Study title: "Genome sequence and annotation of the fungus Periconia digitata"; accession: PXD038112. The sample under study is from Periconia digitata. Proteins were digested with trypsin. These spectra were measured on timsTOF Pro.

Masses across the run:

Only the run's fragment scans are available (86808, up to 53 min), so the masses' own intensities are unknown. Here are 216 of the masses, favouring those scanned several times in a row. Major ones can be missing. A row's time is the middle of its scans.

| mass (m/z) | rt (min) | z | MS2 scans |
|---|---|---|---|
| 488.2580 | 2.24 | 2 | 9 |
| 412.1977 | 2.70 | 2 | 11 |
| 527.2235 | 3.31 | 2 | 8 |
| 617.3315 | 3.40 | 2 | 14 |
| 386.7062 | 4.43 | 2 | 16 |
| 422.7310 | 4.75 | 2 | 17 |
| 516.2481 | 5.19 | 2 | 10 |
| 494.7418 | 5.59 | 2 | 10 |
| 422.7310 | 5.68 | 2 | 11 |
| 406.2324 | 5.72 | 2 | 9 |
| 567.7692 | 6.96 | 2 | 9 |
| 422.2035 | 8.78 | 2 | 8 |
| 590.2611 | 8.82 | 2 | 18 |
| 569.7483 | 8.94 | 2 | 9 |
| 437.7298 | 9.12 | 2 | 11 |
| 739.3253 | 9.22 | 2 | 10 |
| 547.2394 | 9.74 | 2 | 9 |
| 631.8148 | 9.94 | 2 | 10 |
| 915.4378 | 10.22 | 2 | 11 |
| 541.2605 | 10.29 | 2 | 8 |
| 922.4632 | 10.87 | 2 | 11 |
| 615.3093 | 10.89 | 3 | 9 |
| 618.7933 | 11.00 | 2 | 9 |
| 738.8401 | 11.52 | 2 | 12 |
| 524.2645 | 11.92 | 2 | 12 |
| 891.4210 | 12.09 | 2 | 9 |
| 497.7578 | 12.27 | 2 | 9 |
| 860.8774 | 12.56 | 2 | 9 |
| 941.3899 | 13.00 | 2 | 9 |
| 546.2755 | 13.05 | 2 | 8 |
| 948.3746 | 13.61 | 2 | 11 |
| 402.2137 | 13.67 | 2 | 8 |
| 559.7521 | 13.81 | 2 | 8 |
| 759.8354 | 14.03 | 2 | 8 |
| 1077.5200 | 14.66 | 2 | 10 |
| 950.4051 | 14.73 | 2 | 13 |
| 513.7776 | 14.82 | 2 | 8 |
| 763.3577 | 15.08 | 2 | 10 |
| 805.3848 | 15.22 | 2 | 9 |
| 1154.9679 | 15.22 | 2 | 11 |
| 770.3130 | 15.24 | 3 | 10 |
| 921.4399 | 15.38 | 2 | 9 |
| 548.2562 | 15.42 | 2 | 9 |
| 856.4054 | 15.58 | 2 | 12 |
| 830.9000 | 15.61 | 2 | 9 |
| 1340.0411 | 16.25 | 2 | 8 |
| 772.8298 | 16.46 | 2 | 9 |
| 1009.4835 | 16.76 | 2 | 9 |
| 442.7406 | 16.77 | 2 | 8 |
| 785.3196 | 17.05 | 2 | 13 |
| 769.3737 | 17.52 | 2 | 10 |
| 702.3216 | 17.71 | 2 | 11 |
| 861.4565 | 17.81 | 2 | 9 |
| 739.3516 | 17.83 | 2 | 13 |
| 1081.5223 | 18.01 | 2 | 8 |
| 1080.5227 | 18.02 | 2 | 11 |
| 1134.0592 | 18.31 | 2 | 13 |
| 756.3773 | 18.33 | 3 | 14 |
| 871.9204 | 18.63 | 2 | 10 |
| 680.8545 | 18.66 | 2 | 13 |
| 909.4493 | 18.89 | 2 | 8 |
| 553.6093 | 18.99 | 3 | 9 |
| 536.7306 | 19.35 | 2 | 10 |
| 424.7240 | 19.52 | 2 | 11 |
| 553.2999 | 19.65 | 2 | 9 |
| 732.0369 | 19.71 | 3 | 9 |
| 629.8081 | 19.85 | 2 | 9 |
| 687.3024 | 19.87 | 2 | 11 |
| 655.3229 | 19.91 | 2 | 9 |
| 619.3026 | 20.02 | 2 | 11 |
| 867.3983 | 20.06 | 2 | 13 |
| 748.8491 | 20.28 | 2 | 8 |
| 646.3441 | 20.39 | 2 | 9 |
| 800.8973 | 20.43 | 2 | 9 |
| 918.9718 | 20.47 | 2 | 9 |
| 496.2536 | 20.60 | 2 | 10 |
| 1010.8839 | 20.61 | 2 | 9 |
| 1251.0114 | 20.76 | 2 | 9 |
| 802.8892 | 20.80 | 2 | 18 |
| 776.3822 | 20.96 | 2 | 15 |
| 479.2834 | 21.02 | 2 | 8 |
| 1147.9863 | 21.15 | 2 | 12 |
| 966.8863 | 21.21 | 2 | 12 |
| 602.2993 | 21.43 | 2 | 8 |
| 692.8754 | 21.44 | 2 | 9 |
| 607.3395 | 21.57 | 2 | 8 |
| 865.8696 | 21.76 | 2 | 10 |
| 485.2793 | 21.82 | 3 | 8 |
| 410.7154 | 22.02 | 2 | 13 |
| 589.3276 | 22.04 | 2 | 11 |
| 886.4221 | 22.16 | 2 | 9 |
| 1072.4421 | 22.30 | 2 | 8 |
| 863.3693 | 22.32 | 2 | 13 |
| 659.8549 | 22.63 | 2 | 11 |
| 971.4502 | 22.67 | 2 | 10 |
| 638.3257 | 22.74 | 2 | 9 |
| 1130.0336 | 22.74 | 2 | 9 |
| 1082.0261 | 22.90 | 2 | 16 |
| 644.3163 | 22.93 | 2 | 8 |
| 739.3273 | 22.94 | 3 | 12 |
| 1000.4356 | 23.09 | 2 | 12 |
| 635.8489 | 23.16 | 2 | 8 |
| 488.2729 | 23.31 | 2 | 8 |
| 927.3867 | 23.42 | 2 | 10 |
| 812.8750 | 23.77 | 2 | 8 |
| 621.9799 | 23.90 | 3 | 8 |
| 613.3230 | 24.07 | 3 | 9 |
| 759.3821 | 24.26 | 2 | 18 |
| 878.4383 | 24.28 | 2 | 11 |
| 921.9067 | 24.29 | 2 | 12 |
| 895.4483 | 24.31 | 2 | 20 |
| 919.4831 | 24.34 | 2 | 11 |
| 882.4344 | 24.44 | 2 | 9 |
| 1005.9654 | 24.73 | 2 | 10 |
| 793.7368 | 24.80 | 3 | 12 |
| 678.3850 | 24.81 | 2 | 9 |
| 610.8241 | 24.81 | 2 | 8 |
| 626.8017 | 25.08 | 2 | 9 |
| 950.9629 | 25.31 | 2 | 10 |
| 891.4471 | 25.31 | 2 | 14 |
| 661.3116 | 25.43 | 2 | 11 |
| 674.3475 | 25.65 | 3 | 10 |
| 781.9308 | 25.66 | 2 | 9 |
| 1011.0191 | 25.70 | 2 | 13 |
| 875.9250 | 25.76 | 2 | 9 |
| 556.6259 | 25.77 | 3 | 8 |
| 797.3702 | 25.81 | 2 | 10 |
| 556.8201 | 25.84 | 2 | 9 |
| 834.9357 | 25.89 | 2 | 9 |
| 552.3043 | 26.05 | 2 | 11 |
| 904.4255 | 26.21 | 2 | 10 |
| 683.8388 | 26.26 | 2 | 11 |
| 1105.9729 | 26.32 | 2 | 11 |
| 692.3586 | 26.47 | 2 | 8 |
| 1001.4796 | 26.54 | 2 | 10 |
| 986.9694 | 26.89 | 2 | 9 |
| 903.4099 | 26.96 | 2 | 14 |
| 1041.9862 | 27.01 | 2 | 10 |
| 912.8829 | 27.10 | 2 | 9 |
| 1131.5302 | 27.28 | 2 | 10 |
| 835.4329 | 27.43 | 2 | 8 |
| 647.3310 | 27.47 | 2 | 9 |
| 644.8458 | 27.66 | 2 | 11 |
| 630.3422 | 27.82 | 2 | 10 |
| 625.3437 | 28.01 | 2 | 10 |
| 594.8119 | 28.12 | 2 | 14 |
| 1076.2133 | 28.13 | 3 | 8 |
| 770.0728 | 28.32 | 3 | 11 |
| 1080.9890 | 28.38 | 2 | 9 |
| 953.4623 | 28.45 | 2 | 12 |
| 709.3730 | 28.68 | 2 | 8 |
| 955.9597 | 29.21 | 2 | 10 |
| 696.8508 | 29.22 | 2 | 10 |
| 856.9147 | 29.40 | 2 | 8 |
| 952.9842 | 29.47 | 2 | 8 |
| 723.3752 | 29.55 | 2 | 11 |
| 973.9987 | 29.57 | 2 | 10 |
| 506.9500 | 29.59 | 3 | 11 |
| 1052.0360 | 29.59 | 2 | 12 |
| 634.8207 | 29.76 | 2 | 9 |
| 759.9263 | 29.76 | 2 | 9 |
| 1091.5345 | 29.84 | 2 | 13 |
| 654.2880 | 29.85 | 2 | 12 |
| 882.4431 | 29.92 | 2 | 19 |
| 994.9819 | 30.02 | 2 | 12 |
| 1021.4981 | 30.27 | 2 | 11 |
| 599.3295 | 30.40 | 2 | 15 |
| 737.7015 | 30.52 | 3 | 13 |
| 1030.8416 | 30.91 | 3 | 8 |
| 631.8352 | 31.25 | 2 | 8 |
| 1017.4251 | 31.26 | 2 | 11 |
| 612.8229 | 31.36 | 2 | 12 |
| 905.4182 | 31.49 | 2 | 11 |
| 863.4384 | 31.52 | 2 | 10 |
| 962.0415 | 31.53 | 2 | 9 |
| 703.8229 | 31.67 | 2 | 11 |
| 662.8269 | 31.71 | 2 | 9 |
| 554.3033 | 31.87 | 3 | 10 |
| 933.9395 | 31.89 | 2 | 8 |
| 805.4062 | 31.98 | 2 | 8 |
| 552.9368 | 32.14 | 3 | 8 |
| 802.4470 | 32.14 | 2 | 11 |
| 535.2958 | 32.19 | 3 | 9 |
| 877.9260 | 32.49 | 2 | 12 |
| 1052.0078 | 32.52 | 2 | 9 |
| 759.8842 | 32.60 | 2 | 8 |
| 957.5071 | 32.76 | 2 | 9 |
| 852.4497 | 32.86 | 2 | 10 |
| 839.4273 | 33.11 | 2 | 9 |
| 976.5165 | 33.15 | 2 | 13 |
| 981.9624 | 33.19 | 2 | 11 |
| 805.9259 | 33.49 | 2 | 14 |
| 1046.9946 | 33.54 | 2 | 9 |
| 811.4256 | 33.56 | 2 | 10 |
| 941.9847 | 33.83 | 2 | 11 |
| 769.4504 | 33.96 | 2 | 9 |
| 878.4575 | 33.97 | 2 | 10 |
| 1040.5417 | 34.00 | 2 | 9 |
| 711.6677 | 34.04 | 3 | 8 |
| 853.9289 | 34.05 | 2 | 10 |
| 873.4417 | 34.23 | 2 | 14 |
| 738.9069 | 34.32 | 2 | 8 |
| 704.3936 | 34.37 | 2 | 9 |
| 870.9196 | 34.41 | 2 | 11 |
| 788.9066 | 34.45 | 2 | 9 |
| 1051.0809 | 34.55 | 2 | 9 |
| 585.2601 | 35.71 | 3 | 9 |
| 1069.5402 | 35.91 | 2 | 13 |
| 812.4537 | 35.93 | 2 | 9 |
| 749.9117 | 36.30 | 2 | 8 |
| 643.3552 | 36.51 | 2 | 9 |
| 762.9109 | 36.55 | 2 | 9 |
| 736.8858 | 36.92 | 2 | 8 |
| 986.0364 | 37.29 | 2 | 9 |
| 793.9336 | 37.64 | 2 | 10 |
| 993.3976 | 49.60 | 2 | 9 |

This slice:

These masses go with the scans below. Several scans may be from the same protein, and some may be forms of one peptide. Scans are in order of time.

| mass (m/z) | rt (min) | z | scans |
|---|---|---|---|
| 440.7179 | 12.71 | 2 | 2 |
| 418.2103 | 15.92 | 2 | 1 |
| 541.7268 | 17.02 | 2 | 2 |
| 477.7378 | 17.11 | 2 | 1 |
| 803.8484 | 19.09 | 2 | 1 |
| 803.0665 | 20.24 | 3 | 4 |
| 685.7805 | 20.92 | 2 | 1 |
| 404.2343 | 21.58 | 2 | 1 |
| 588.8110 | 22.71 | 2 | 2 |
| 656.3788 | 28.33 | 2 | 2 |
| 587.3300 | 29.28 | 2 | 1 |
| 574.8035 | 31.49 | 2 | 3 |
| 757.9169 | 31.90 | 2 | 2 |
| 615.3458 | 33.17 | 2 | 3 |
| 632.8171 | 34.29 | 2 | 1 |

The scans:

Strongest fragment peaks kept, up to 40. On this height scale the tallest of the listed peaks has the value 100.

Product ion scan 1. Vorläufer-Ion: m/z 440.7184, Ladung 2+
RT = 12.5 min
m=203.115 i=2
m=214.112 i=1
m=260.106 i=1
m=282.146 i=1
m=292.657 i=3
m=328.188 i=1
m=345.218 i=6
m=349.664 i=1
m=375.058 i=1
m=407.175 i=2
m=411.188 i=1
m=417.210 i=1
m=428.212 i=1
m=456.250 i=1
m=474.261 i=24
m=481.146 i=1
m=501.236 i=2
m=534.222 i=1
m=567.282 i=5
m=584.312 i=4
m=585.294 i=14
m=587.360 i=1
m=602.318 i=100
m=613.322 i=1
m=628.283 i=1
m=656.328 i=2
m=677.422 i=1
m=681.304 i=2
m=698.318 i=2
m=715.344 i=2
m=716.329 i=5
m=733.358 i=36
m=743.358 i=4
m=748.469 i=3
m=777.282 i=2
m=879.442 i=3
Peak annotations: 260.11 (MQ internal), 407.18 (b3), 474.26 (y4), 585.29 (y5-NH3), 602.32 (y5), 716.33 (b6-H2O), 733.36 (y6)
Likeliest peptide: FMQNNVK, 95%

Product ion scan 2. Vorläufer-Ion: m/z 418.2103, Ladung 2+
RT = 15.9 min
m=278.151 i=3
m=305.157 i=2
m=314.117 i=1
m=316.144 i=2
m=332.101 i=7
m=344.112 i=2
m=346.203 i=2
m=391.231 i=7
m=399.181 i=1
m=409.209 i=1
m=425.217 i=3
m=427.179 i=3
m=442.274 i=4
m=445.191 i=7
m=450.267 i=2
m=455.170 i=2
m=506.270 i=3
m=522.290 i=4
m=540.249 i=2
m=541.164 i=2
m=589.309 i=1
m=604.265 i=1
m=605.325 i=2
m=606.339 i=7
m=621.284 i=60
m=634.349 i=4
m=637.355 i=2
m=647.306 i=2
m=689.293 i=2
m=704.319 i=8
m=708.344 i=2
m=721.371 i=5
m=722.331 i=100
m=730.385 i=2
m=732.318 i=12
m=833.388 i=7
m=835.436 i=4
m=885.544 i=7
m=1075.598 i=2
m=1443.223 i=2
Peak annotations: 278.15 (y2), 391.23 (y3), 409.21 (prec-H2O++), 427.18 (b4-H2O), 445.19 (b4), 506.27 (y4), 604.27 (y5-NH3), 621.28 (y5), 704.32 (y6-H2O), 722.33 (y6)
Likeliest peptide: LTDDIMK, 99%

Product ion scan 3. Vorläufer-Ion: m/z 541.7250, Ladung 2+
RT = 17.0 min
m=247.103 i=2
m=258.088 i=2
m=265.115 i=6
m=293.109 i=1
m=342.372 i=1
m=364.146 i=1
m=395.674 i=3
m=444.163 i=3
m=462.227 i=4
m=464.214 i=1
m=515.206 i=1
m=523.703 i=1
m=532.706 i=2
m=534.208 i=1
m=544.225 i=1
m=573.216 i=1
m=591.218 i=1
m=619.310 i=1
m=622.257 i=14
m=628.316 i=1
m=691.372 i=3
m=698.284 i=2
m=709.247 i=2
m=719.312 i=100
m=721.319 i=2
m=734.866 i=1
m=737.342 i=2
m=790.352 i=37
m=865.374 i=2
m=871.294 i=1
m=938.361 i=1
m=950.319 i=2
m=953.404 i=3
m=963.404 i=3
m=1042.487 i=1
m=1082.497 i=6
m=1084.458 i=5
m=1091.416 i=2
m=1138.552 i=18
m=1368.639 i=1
Peak annotations: 258.09 (PC(+57.02) internal), 265.12 (a2), 293.11 (b2), 364.15 (b3), 395.67 (y6++), 444.16 (PC(+57.02)W internal), 462.23 (y3), 622.26 (y4), 719.31 (y5), 790.35 (y6), 953.40 (y7)
Likeliest peptide: EYAPC(+57.02)WEK, 99%

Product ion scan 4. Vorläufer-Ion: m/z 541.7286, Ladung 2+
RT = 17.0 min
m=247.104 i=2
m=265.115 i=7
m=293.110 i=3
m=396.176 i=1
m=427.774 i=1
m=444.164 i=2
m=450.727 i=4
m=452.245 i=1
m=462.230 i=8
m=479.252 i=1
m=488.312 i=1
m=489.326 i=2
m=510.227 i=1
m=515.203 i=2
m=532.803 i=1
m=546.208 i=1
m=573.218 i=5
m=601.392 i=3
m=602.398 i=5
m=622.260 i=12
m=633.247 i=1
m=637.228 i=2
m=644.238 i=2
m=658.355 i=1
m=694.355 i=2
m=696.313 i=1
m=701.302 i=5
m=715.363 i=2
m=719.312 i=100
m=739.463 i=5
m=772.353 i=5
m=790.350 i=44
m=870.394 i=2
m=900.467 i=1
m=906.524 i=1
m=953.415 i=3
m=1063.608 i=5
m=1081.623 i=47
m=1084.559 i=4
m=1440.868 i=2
Same precursor as scan 3 and at about the same time. Recurring here: scan 3's b2, y3, y4, y5, y6 and y7.
Peak annotations: 265.12 (a2), 293.11 (b2), 444.16 (PC(+57.02)W internal), 462.23 (y3), 515.20 (APC(+57.02)W internal), 622.26 (y4), 701.30 (y5-H2O), 719.31 (y5), 790.35 (y6), 953.42 (y7)
Likeliest peptide: EYAPC(+57.02)WEK, 99%

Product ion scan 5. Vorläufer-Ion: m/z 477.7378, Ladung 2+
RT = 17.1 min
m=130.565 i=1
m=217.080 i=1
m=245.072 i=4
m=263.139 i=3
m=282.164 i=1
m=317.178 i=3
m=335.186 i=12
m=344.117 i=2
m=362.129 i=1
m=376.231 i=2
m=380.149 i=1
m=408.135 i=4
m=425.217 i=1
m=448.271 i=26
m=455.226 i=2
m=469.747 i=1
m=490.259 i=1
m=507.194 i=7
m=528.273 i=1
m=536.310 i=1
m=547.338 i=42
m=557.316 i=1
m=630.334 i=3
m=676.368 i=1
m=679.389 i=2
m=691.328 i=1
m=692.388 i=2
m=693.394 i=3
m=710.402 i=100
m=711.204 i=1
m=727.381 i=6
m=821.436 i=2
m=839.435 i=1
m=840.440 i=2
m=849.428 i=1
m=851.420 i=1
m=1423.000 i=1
Peak annotations: 217.08 (a2), 245.07 (b2), 317.18 (y3-H2O), 335.19 (y3), 380.15 (a3), 408.14 (b3), 448.27 (y4), 507.19 (b4), 547.34 (y5), 692.39 (y6-H2O), 710.40 (y6), 821.44 (y7-H2O), 839.44 (y7)
Likeliest peptide: DEYVLSTK, 99%

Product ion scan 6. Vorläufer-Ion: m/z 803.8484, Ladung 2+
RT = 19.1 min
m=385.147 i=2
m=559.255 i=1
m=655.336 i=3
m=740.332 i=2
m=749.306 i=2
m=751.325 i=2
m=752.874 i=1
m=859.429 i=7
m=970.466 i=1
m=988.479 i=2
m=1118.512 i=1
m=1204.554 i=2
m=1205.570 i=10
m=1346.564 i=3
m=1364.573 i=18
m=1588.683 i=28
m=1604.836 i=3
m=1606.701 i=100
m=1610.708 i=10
Peak annotations: 385.15 (b3-H2O), 559.26 (y9++), 655.34 (y5), 859.43 (y7), 970.47 (y8-H2O), 988.48 (y8), 1204.55 (y10), 1346.56 (y11-H2O), 1364.57 (y11), 1606.70 (prec)
Likeliest peptide: EIC(+57.02)SEEGFEEHLK, 99%

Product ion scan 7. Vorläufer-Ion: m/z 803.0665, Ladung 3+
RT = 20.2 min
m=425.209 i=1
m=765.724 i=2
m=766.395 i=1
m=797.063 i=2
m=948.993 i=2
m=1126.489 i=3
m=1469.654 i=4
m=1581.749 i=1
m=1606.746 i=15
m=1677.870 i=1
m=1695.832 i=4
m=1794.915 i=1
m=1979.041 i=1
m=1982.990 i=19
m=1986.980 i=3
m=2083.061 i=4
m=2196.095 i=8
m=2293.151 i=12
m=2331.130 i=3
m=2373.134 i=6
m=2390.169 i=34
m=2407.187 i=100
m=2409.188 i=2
Peak annotations: 425.21 (b4), 797.06 (prec-H2O+++), 1126.49 (y9), 1469.65 (y13), 1695.83 (y15), 1794.92 (y16), 1982.99 (y18), 1986.98 (b19), 2083.06 (b20-H2O), 2196.10 (y20), 2293.15 (y21), 2407.19 (prec)
Likeliest peptide: NPNVSTVILGASKPEQVHDNC(+57.02)K, 90%

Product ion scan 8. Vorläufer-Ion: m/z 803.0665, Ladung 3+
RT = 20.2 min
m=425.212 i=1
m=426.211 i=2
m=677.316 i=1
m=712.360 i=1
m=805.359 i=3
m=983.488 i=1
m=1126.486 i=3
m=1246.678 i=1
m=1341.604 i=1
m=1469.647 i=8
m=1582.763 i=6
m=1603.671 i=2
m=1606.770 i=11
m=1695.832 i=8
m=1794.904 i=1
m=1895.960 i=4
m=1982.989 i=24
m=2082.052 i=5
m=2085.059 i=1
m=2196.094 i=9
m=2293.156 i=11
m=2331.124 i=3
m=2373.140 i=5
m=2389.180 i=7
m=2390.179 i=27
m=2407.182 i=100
The same precursor as scan 7 and at about the same time. Shared peaks include that scan's b4, y9, y15, y16, y18, y20 and y21.
Peak annotations: 425.21 (b4), 712.36 (b7), 983.49 (y18-NH3++), 1126.49 (y9), 1341.60 (y11), 1582.76 (y14), 1695.83 (y15), 1794.90 (y16), 1895.96 (y17), 1982.99 (y18), 2082.05 (y19), 2196.09 (y20), 2293.16 (y21), 2407.18 (prec)
Likeliest peptide: NPNVSTVILGASKPEQVHDNC(+57.02)K, 90%

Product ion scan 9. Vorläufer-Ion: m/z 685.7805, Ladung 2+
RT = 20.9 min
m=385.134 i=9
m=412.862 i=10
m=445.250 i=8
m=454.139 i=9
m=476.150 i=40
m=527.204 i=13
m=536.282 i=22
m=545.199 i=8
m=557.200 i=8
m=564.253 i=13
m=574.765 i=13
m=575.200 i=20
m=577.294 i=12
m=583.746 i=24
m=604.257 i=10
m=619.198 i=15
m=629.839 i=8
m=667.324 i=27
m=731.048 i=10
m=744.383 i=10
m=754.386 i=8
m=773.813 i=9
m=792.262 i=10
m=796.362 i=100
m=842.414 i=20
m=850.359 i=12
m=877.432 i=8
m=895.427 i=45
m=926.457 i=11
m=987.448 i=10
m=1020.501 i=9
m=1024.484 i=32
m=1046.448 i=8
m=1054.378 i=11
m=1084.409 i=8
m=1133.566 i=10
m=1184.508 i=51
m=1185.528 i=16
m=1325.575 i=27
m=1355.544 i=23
Peak annotations: 476.15 (b4), 536.28 (y5), 557.20 (b5-H2O), 583.75 (y10-H2O++), 667.32 (y6), 796.36 (y7), 877.43 (y8-H2O), 895.43 (y8), 1024.48 (y9), 1184.51 (y10)
Likeliest peptide: GEC(+57.02)EVEMGNAFK, 99%

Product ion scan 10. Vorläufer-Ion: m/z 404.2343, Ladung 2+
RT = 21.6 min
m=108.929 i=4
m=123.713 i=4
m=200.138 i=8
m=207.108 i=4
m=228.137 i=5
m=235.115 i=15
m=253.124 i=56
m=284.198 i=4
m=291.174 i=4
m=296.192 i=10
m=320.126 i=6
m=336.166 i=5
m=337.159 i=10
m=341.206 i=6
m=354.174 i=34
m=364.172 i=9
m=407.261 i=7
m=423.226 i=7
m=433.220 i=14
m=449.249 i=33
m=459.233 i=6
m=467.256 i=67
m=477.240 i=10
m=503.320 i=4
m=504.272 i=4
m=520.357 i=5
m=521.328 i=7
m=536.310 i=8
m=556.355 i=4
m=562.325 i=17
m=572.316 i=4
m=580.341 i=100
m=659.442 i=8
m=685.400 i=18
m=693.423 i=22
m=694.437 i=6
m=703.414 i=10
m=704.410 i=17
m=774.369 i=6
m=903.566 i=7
Peak annotations: -
Likeliest peptide: no reliable match

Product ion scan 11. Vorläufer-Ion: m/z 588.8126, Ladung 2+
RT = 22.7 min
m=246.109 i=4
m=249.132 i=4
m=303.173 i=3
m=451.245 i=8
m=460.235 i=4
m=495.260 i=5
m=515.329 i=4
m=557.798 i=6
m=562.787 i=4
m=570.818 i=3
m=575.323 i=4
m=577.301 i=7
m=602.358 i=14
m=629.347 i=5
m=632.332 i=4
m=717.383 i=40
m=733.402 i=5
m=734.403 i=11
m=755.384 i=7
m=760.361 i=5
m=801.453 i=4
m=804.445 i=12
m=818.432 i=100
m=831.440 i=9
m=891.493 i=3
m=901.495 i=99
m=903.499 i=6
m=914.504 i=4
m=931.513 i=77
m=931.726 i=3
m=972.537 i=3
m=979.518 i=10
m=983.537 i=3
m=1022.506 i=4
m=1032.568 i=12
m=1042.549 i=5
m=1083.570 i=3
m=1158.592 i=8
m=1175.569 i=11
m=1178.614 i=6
Peak annotations: -
Likeliest peptide: no reliable match

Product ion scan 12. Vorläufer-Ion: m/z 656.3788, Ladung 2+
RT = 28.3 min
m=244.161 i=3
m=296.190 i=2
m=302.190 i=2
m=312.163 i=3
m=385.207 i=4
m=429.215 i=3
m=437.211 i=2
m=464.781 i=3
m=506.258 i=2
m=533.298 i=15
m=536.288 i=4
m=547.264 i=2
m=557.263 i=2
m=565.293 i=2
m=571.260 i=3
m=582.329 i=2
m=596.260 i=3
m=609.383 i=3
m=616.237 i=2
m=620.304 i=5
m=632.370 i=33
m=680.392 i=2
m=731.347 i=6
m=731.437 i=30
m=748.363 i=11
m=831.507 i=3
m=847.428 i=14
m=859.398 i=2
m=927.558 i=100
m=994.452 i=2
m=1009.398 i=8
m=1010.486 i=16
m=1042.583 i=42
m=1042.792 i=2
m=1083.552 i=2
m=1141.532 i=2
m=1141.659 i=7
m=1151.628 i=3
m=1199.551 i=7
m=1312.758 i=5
Peak annotations: -
Likeliest peptide: no peptide assigned

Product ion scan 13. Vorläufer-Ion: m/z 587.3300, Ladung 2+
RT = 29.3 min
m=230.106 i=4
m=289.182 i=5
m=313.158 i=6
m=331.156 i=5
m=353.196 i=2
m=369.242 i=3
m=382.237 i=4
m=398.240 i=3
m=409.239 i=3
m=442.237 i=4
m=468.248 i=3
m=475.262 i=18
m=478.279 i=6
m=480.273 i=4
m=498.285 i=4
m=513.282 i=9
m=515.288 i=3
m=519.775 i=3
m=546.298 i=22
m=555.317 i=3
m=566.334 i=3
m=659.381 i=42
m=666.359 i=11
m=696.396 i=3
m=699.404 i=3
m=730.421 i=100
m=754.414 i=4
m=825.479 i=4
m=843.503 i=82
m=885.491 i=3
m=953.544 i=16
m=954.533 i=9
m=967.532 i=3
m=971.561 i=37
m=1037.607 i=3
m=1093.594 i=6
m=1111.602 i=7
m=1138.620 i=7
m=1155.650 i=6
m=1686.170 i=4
Peak annotations: 289.18 (y3), 331.16 (b3), 475.26 (y4), 515.29 (b5), 546.30 (y5), 659.38 (y6), 699.40 (b7), 730.42 (y7), 843.50 (y8), 885.49 (b8), 954.53 (y9-NH3), 971.56 (y9)
Likeliest peptide: TTQLALAWAAK, 99%

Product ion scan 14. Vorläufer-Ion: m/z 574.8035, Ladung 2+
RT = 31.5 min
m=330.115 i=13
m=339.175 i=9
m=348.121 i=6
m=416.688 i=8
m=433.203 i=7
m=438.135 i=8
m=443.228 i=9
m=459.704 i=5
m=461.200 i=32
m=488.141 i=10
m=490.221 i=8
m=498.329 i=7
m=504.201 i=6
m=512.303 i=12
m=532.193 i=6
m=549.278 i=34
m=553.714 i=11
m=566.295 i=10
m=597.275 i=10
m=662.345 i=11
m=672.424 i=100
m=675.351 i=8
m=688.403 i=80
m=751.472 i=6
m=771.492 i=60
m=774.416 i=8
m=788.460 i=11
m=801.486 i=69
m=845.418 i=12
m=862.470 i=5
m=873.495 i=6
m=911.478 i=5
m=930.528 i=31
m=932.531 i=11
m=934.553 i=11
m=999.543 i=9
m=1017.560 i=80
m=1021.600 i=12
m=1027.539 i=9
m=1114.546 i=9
Peak annotations: 348.12 (b3), 461.20 (b4), 566.30 (prec-NH3++), 688.40 (y6), 801.49 (y7), 930.53 (y8), 999.54 (y9-H2O), 1017.56 (y9)
Likeliest peptide: MSELLPSMIK, 90%

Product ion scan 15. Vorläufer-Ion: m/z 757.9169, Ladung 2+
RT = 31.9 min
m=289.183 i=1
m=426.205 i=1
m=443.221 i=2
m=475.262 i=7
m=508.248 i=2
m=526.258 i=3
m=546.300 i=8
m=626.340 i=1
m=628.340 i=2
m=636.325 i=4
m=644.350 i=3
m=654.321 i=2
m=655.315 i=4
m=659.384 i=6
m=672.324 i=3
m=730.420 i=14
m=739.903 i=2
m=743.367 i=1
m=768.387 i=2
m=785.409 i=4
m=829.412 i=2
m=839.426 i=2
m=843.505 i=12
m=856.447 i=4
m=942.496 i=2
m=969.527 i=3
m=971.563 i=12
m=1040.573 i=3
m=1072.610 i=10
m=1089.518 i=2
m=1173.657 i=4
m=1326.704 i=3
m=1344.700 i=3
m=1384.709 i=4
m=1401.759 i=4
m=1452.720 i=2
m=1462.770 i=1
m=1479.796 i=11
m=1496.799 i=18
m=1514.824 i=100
Against scan 13, this peptide measures about 341.17 Da heavier. Shared peaks include that scan's y3, y4, y5, y6, y7, y8 and y9. Shifted by that mass: scan 13's b3 to 672.32 (b7 here), b5 to 856.45 (b9 here), b7 to 1040.57 (b11 here).
Peak annotations: 289.18 (y3), 443.22 (b5), 475.26 (y4), 526.26 (b6-H2O), 546.30 (y5), 644.35 (y12++), 654.32 (b7-H2O), 659.38 (y6), 672.32 (b7), 730.42 (y7), 768.39 (b8-NH3), 785.41 (b8), 839.43 (b9-NH3), 843.51 (y8), 856.45 (b9), 969.53 (b10), 971.56 (y9), 1040.57 (b11), 1072.61 (y10), 1173.66 (y11), 1326.70 (y13-H2O), 1384.71 (y14-NH3), 1514.82 (prec)
Likeliest peptide: IGGNTTQLALAWAAK, 99%

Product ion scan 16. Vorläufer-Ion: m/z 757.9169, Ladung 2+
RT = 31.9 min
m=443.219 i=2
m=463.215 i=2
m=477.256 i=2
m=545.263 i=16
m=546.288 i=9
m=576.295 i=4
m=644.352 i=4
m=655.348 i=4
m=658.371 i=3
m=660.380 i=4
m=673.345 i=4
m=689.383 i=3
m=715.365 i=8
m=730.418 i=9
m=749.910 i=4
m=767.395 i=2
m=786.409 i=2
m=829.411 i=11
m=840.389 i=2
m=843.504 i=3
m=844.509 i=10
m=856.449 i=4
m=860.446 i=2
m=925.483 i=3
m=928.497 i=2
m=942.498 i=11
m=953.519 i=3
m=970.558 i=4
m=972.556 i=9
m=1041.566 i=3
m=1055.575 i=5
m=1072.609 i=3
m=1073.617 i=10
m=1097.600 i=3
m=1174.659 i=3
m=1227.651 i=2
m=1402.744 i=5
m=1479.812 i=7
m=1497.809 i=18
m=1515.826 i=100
Same precursor as scan 15 and at about the same time. The peaks in common include scan 15's b5, b9, y7, y8, y10 and y12++.
Peak annotations: 443.22 (b5), 644.35 (y12++), 730.42 (y7), 767.40 (b8-H2O), 843.50 (y8), 856.45 (b9), 1055.58 (y10-NH3), 1072.61 (y10)
Likeliest peptide: IGGNTTQLALAWAAK, 90%

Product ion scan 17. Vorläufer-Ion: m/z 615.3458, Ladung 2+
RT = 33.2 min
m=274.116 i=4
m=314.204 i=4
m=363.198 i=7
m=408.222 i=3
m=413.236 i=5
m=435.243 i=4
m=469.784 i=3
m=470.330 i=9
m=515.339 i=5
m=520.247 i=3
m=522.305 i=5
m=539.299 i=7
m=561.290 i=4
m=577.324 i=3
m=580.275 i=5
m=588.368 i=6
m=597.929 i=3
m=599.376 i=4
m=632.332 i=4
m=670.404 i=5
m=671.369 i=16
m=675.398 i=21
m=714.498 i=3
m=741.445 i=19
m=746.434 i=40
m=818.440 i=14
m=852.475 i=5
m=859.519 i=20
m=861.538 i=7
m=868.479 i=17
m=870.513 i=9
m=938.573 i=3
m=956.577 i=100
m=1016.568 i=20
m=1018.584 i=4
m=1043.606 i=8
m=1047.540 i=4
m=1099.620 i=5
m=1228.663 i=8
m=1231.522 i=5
Peak annotations: 274.12 (b2), 469.78 (y10-H2O++), 522.31 (y11++), 588.37 (y6), 675.40 (y7), 746.43 (y8), 859.52 (y9), 938.57 (y10-H2O), 956.58 (y10), 1043.61 (y11)
Likeliest peptide: WSPLASGILTGK, 99%

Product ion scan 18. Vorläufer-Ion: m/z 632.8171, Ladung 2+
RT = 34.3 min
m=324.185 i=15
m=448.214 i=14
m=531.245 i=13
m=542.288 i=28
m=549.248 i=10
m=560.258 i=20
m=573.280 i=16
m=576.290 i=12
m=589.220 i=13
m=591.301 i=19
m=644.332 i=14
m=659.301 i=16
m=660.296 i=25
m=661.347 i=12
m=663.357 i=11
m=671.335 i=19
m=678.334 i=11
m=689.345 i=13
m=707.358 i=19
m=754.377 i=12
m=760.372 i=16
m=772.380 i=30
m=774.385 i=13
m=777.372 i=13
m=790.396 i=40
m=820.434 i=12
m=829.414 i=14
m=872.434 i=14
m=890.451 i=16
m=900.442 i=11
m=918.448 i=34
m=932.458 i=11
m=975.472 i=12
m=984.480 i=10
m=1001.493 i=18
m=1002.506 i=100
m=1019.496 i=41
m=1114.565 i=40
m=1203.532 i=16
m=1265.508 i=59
Peak annotations: 324.19 (b3-H2O), 448.21 (AFTQ internal), 542.29 (b5), 576.29 (y5), 661.35 (a6), 671.34 (b6-H2O), 689.35 (b6), 772.38 (b7-H2O), 777.37 (y7-NH3), 790.40 (b7), 890.45 (a8), 900.44 (b8-H2O), 918.45 (b8), 1001.49 (b9-H2O), 1019.50 (b9), 1114.57 (b10-H2O)
Likeliest peptide: EIVEAFTQTIN, 99%

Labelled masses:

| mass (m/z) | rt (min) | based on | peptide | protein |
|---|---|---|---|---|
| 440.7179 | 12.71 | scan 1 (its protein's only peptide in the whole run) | FMQNNVK | Zn(2)-C6 fungal-type domain-containing protein (A0A9W4XK04) (rests on one peptide) |
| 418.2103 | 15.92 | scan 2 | LTDDIMK | NADP-dependent oxidoreductase domain-containing protein (A0A9W4U9L2) |
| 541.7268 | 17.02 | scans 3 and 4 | EYAPC(+57.02)WEK | NADP-dependent oxidoreductase domain-containing protein (A0A9W4U9L2) |
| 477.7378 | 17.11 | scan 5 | DEYVLSTK | NADP-dependent oxidoreductase domain-containing protein (A0A9W4U9L2) |
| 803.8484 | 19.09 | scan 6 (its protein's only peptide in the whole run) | EIC(+57.02)SEEGFEEHLK | Orc1-like AAA ATPase domain-containing protein (A0A9W4XT62) (rests on one peptide) |
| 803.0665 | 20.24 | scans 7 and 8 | NPNVSTVILGASKPEQVHDNC(+57.02)K | NADP-dependent oxidoreductase domain-containing protein (A0A9W4U9L2) |
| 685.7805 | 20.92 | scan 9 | GEC(+57.02)EVEMGNAFK | NADP-dependent oxidoreductase domain-containing protein (A0A9W4U9L2) |
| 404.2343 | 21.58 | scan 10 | unassigned | - |
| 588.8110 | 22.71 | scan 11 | unassigned | - |
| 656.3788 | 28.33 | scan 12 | unassigned | - |
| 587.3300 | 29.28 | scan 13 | TTQLALAWAAK | NADP-dependent oxidoreductase domain-containing protein (A0A9W4U9L2) |
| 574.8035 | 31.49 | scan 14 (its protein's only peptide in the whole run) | MSELLPSMIK | Interferon-related developmental regulator N-terminal domain-containing protein (A0A9W4UST7) (rests on one peptide) |
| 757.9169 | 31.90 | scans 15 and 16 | IGGNTTQLALAWAAK | NADP-dependent oxidoreductase domain-containing protein (A0A9W4U9L2) |
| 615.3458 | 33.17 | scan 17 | WSPLASGILTGK | NADP-dependent oxidoreductase domain-containing protein (A0A9W4U9L2) |
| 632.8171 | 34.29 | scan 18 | EIVEAFTQTIN | NADP-dependent oxidoreductase domain-containing protein (A0A9W4U9L2) |

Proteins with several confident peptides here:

- Scans 2, 3, 4, 5, 7, 8, 9, 13, 15, 16, 17 and 18: 9 peptides of NADP-dependent oxidoreductase domain-containing protein (PDIGIT_LOCUS5217, A0A9W4U9L2). These scans cover residues 71-82, 89-96, 148-158, 208-215, 222-233, 280-316 and 324-330 of its 340 residues.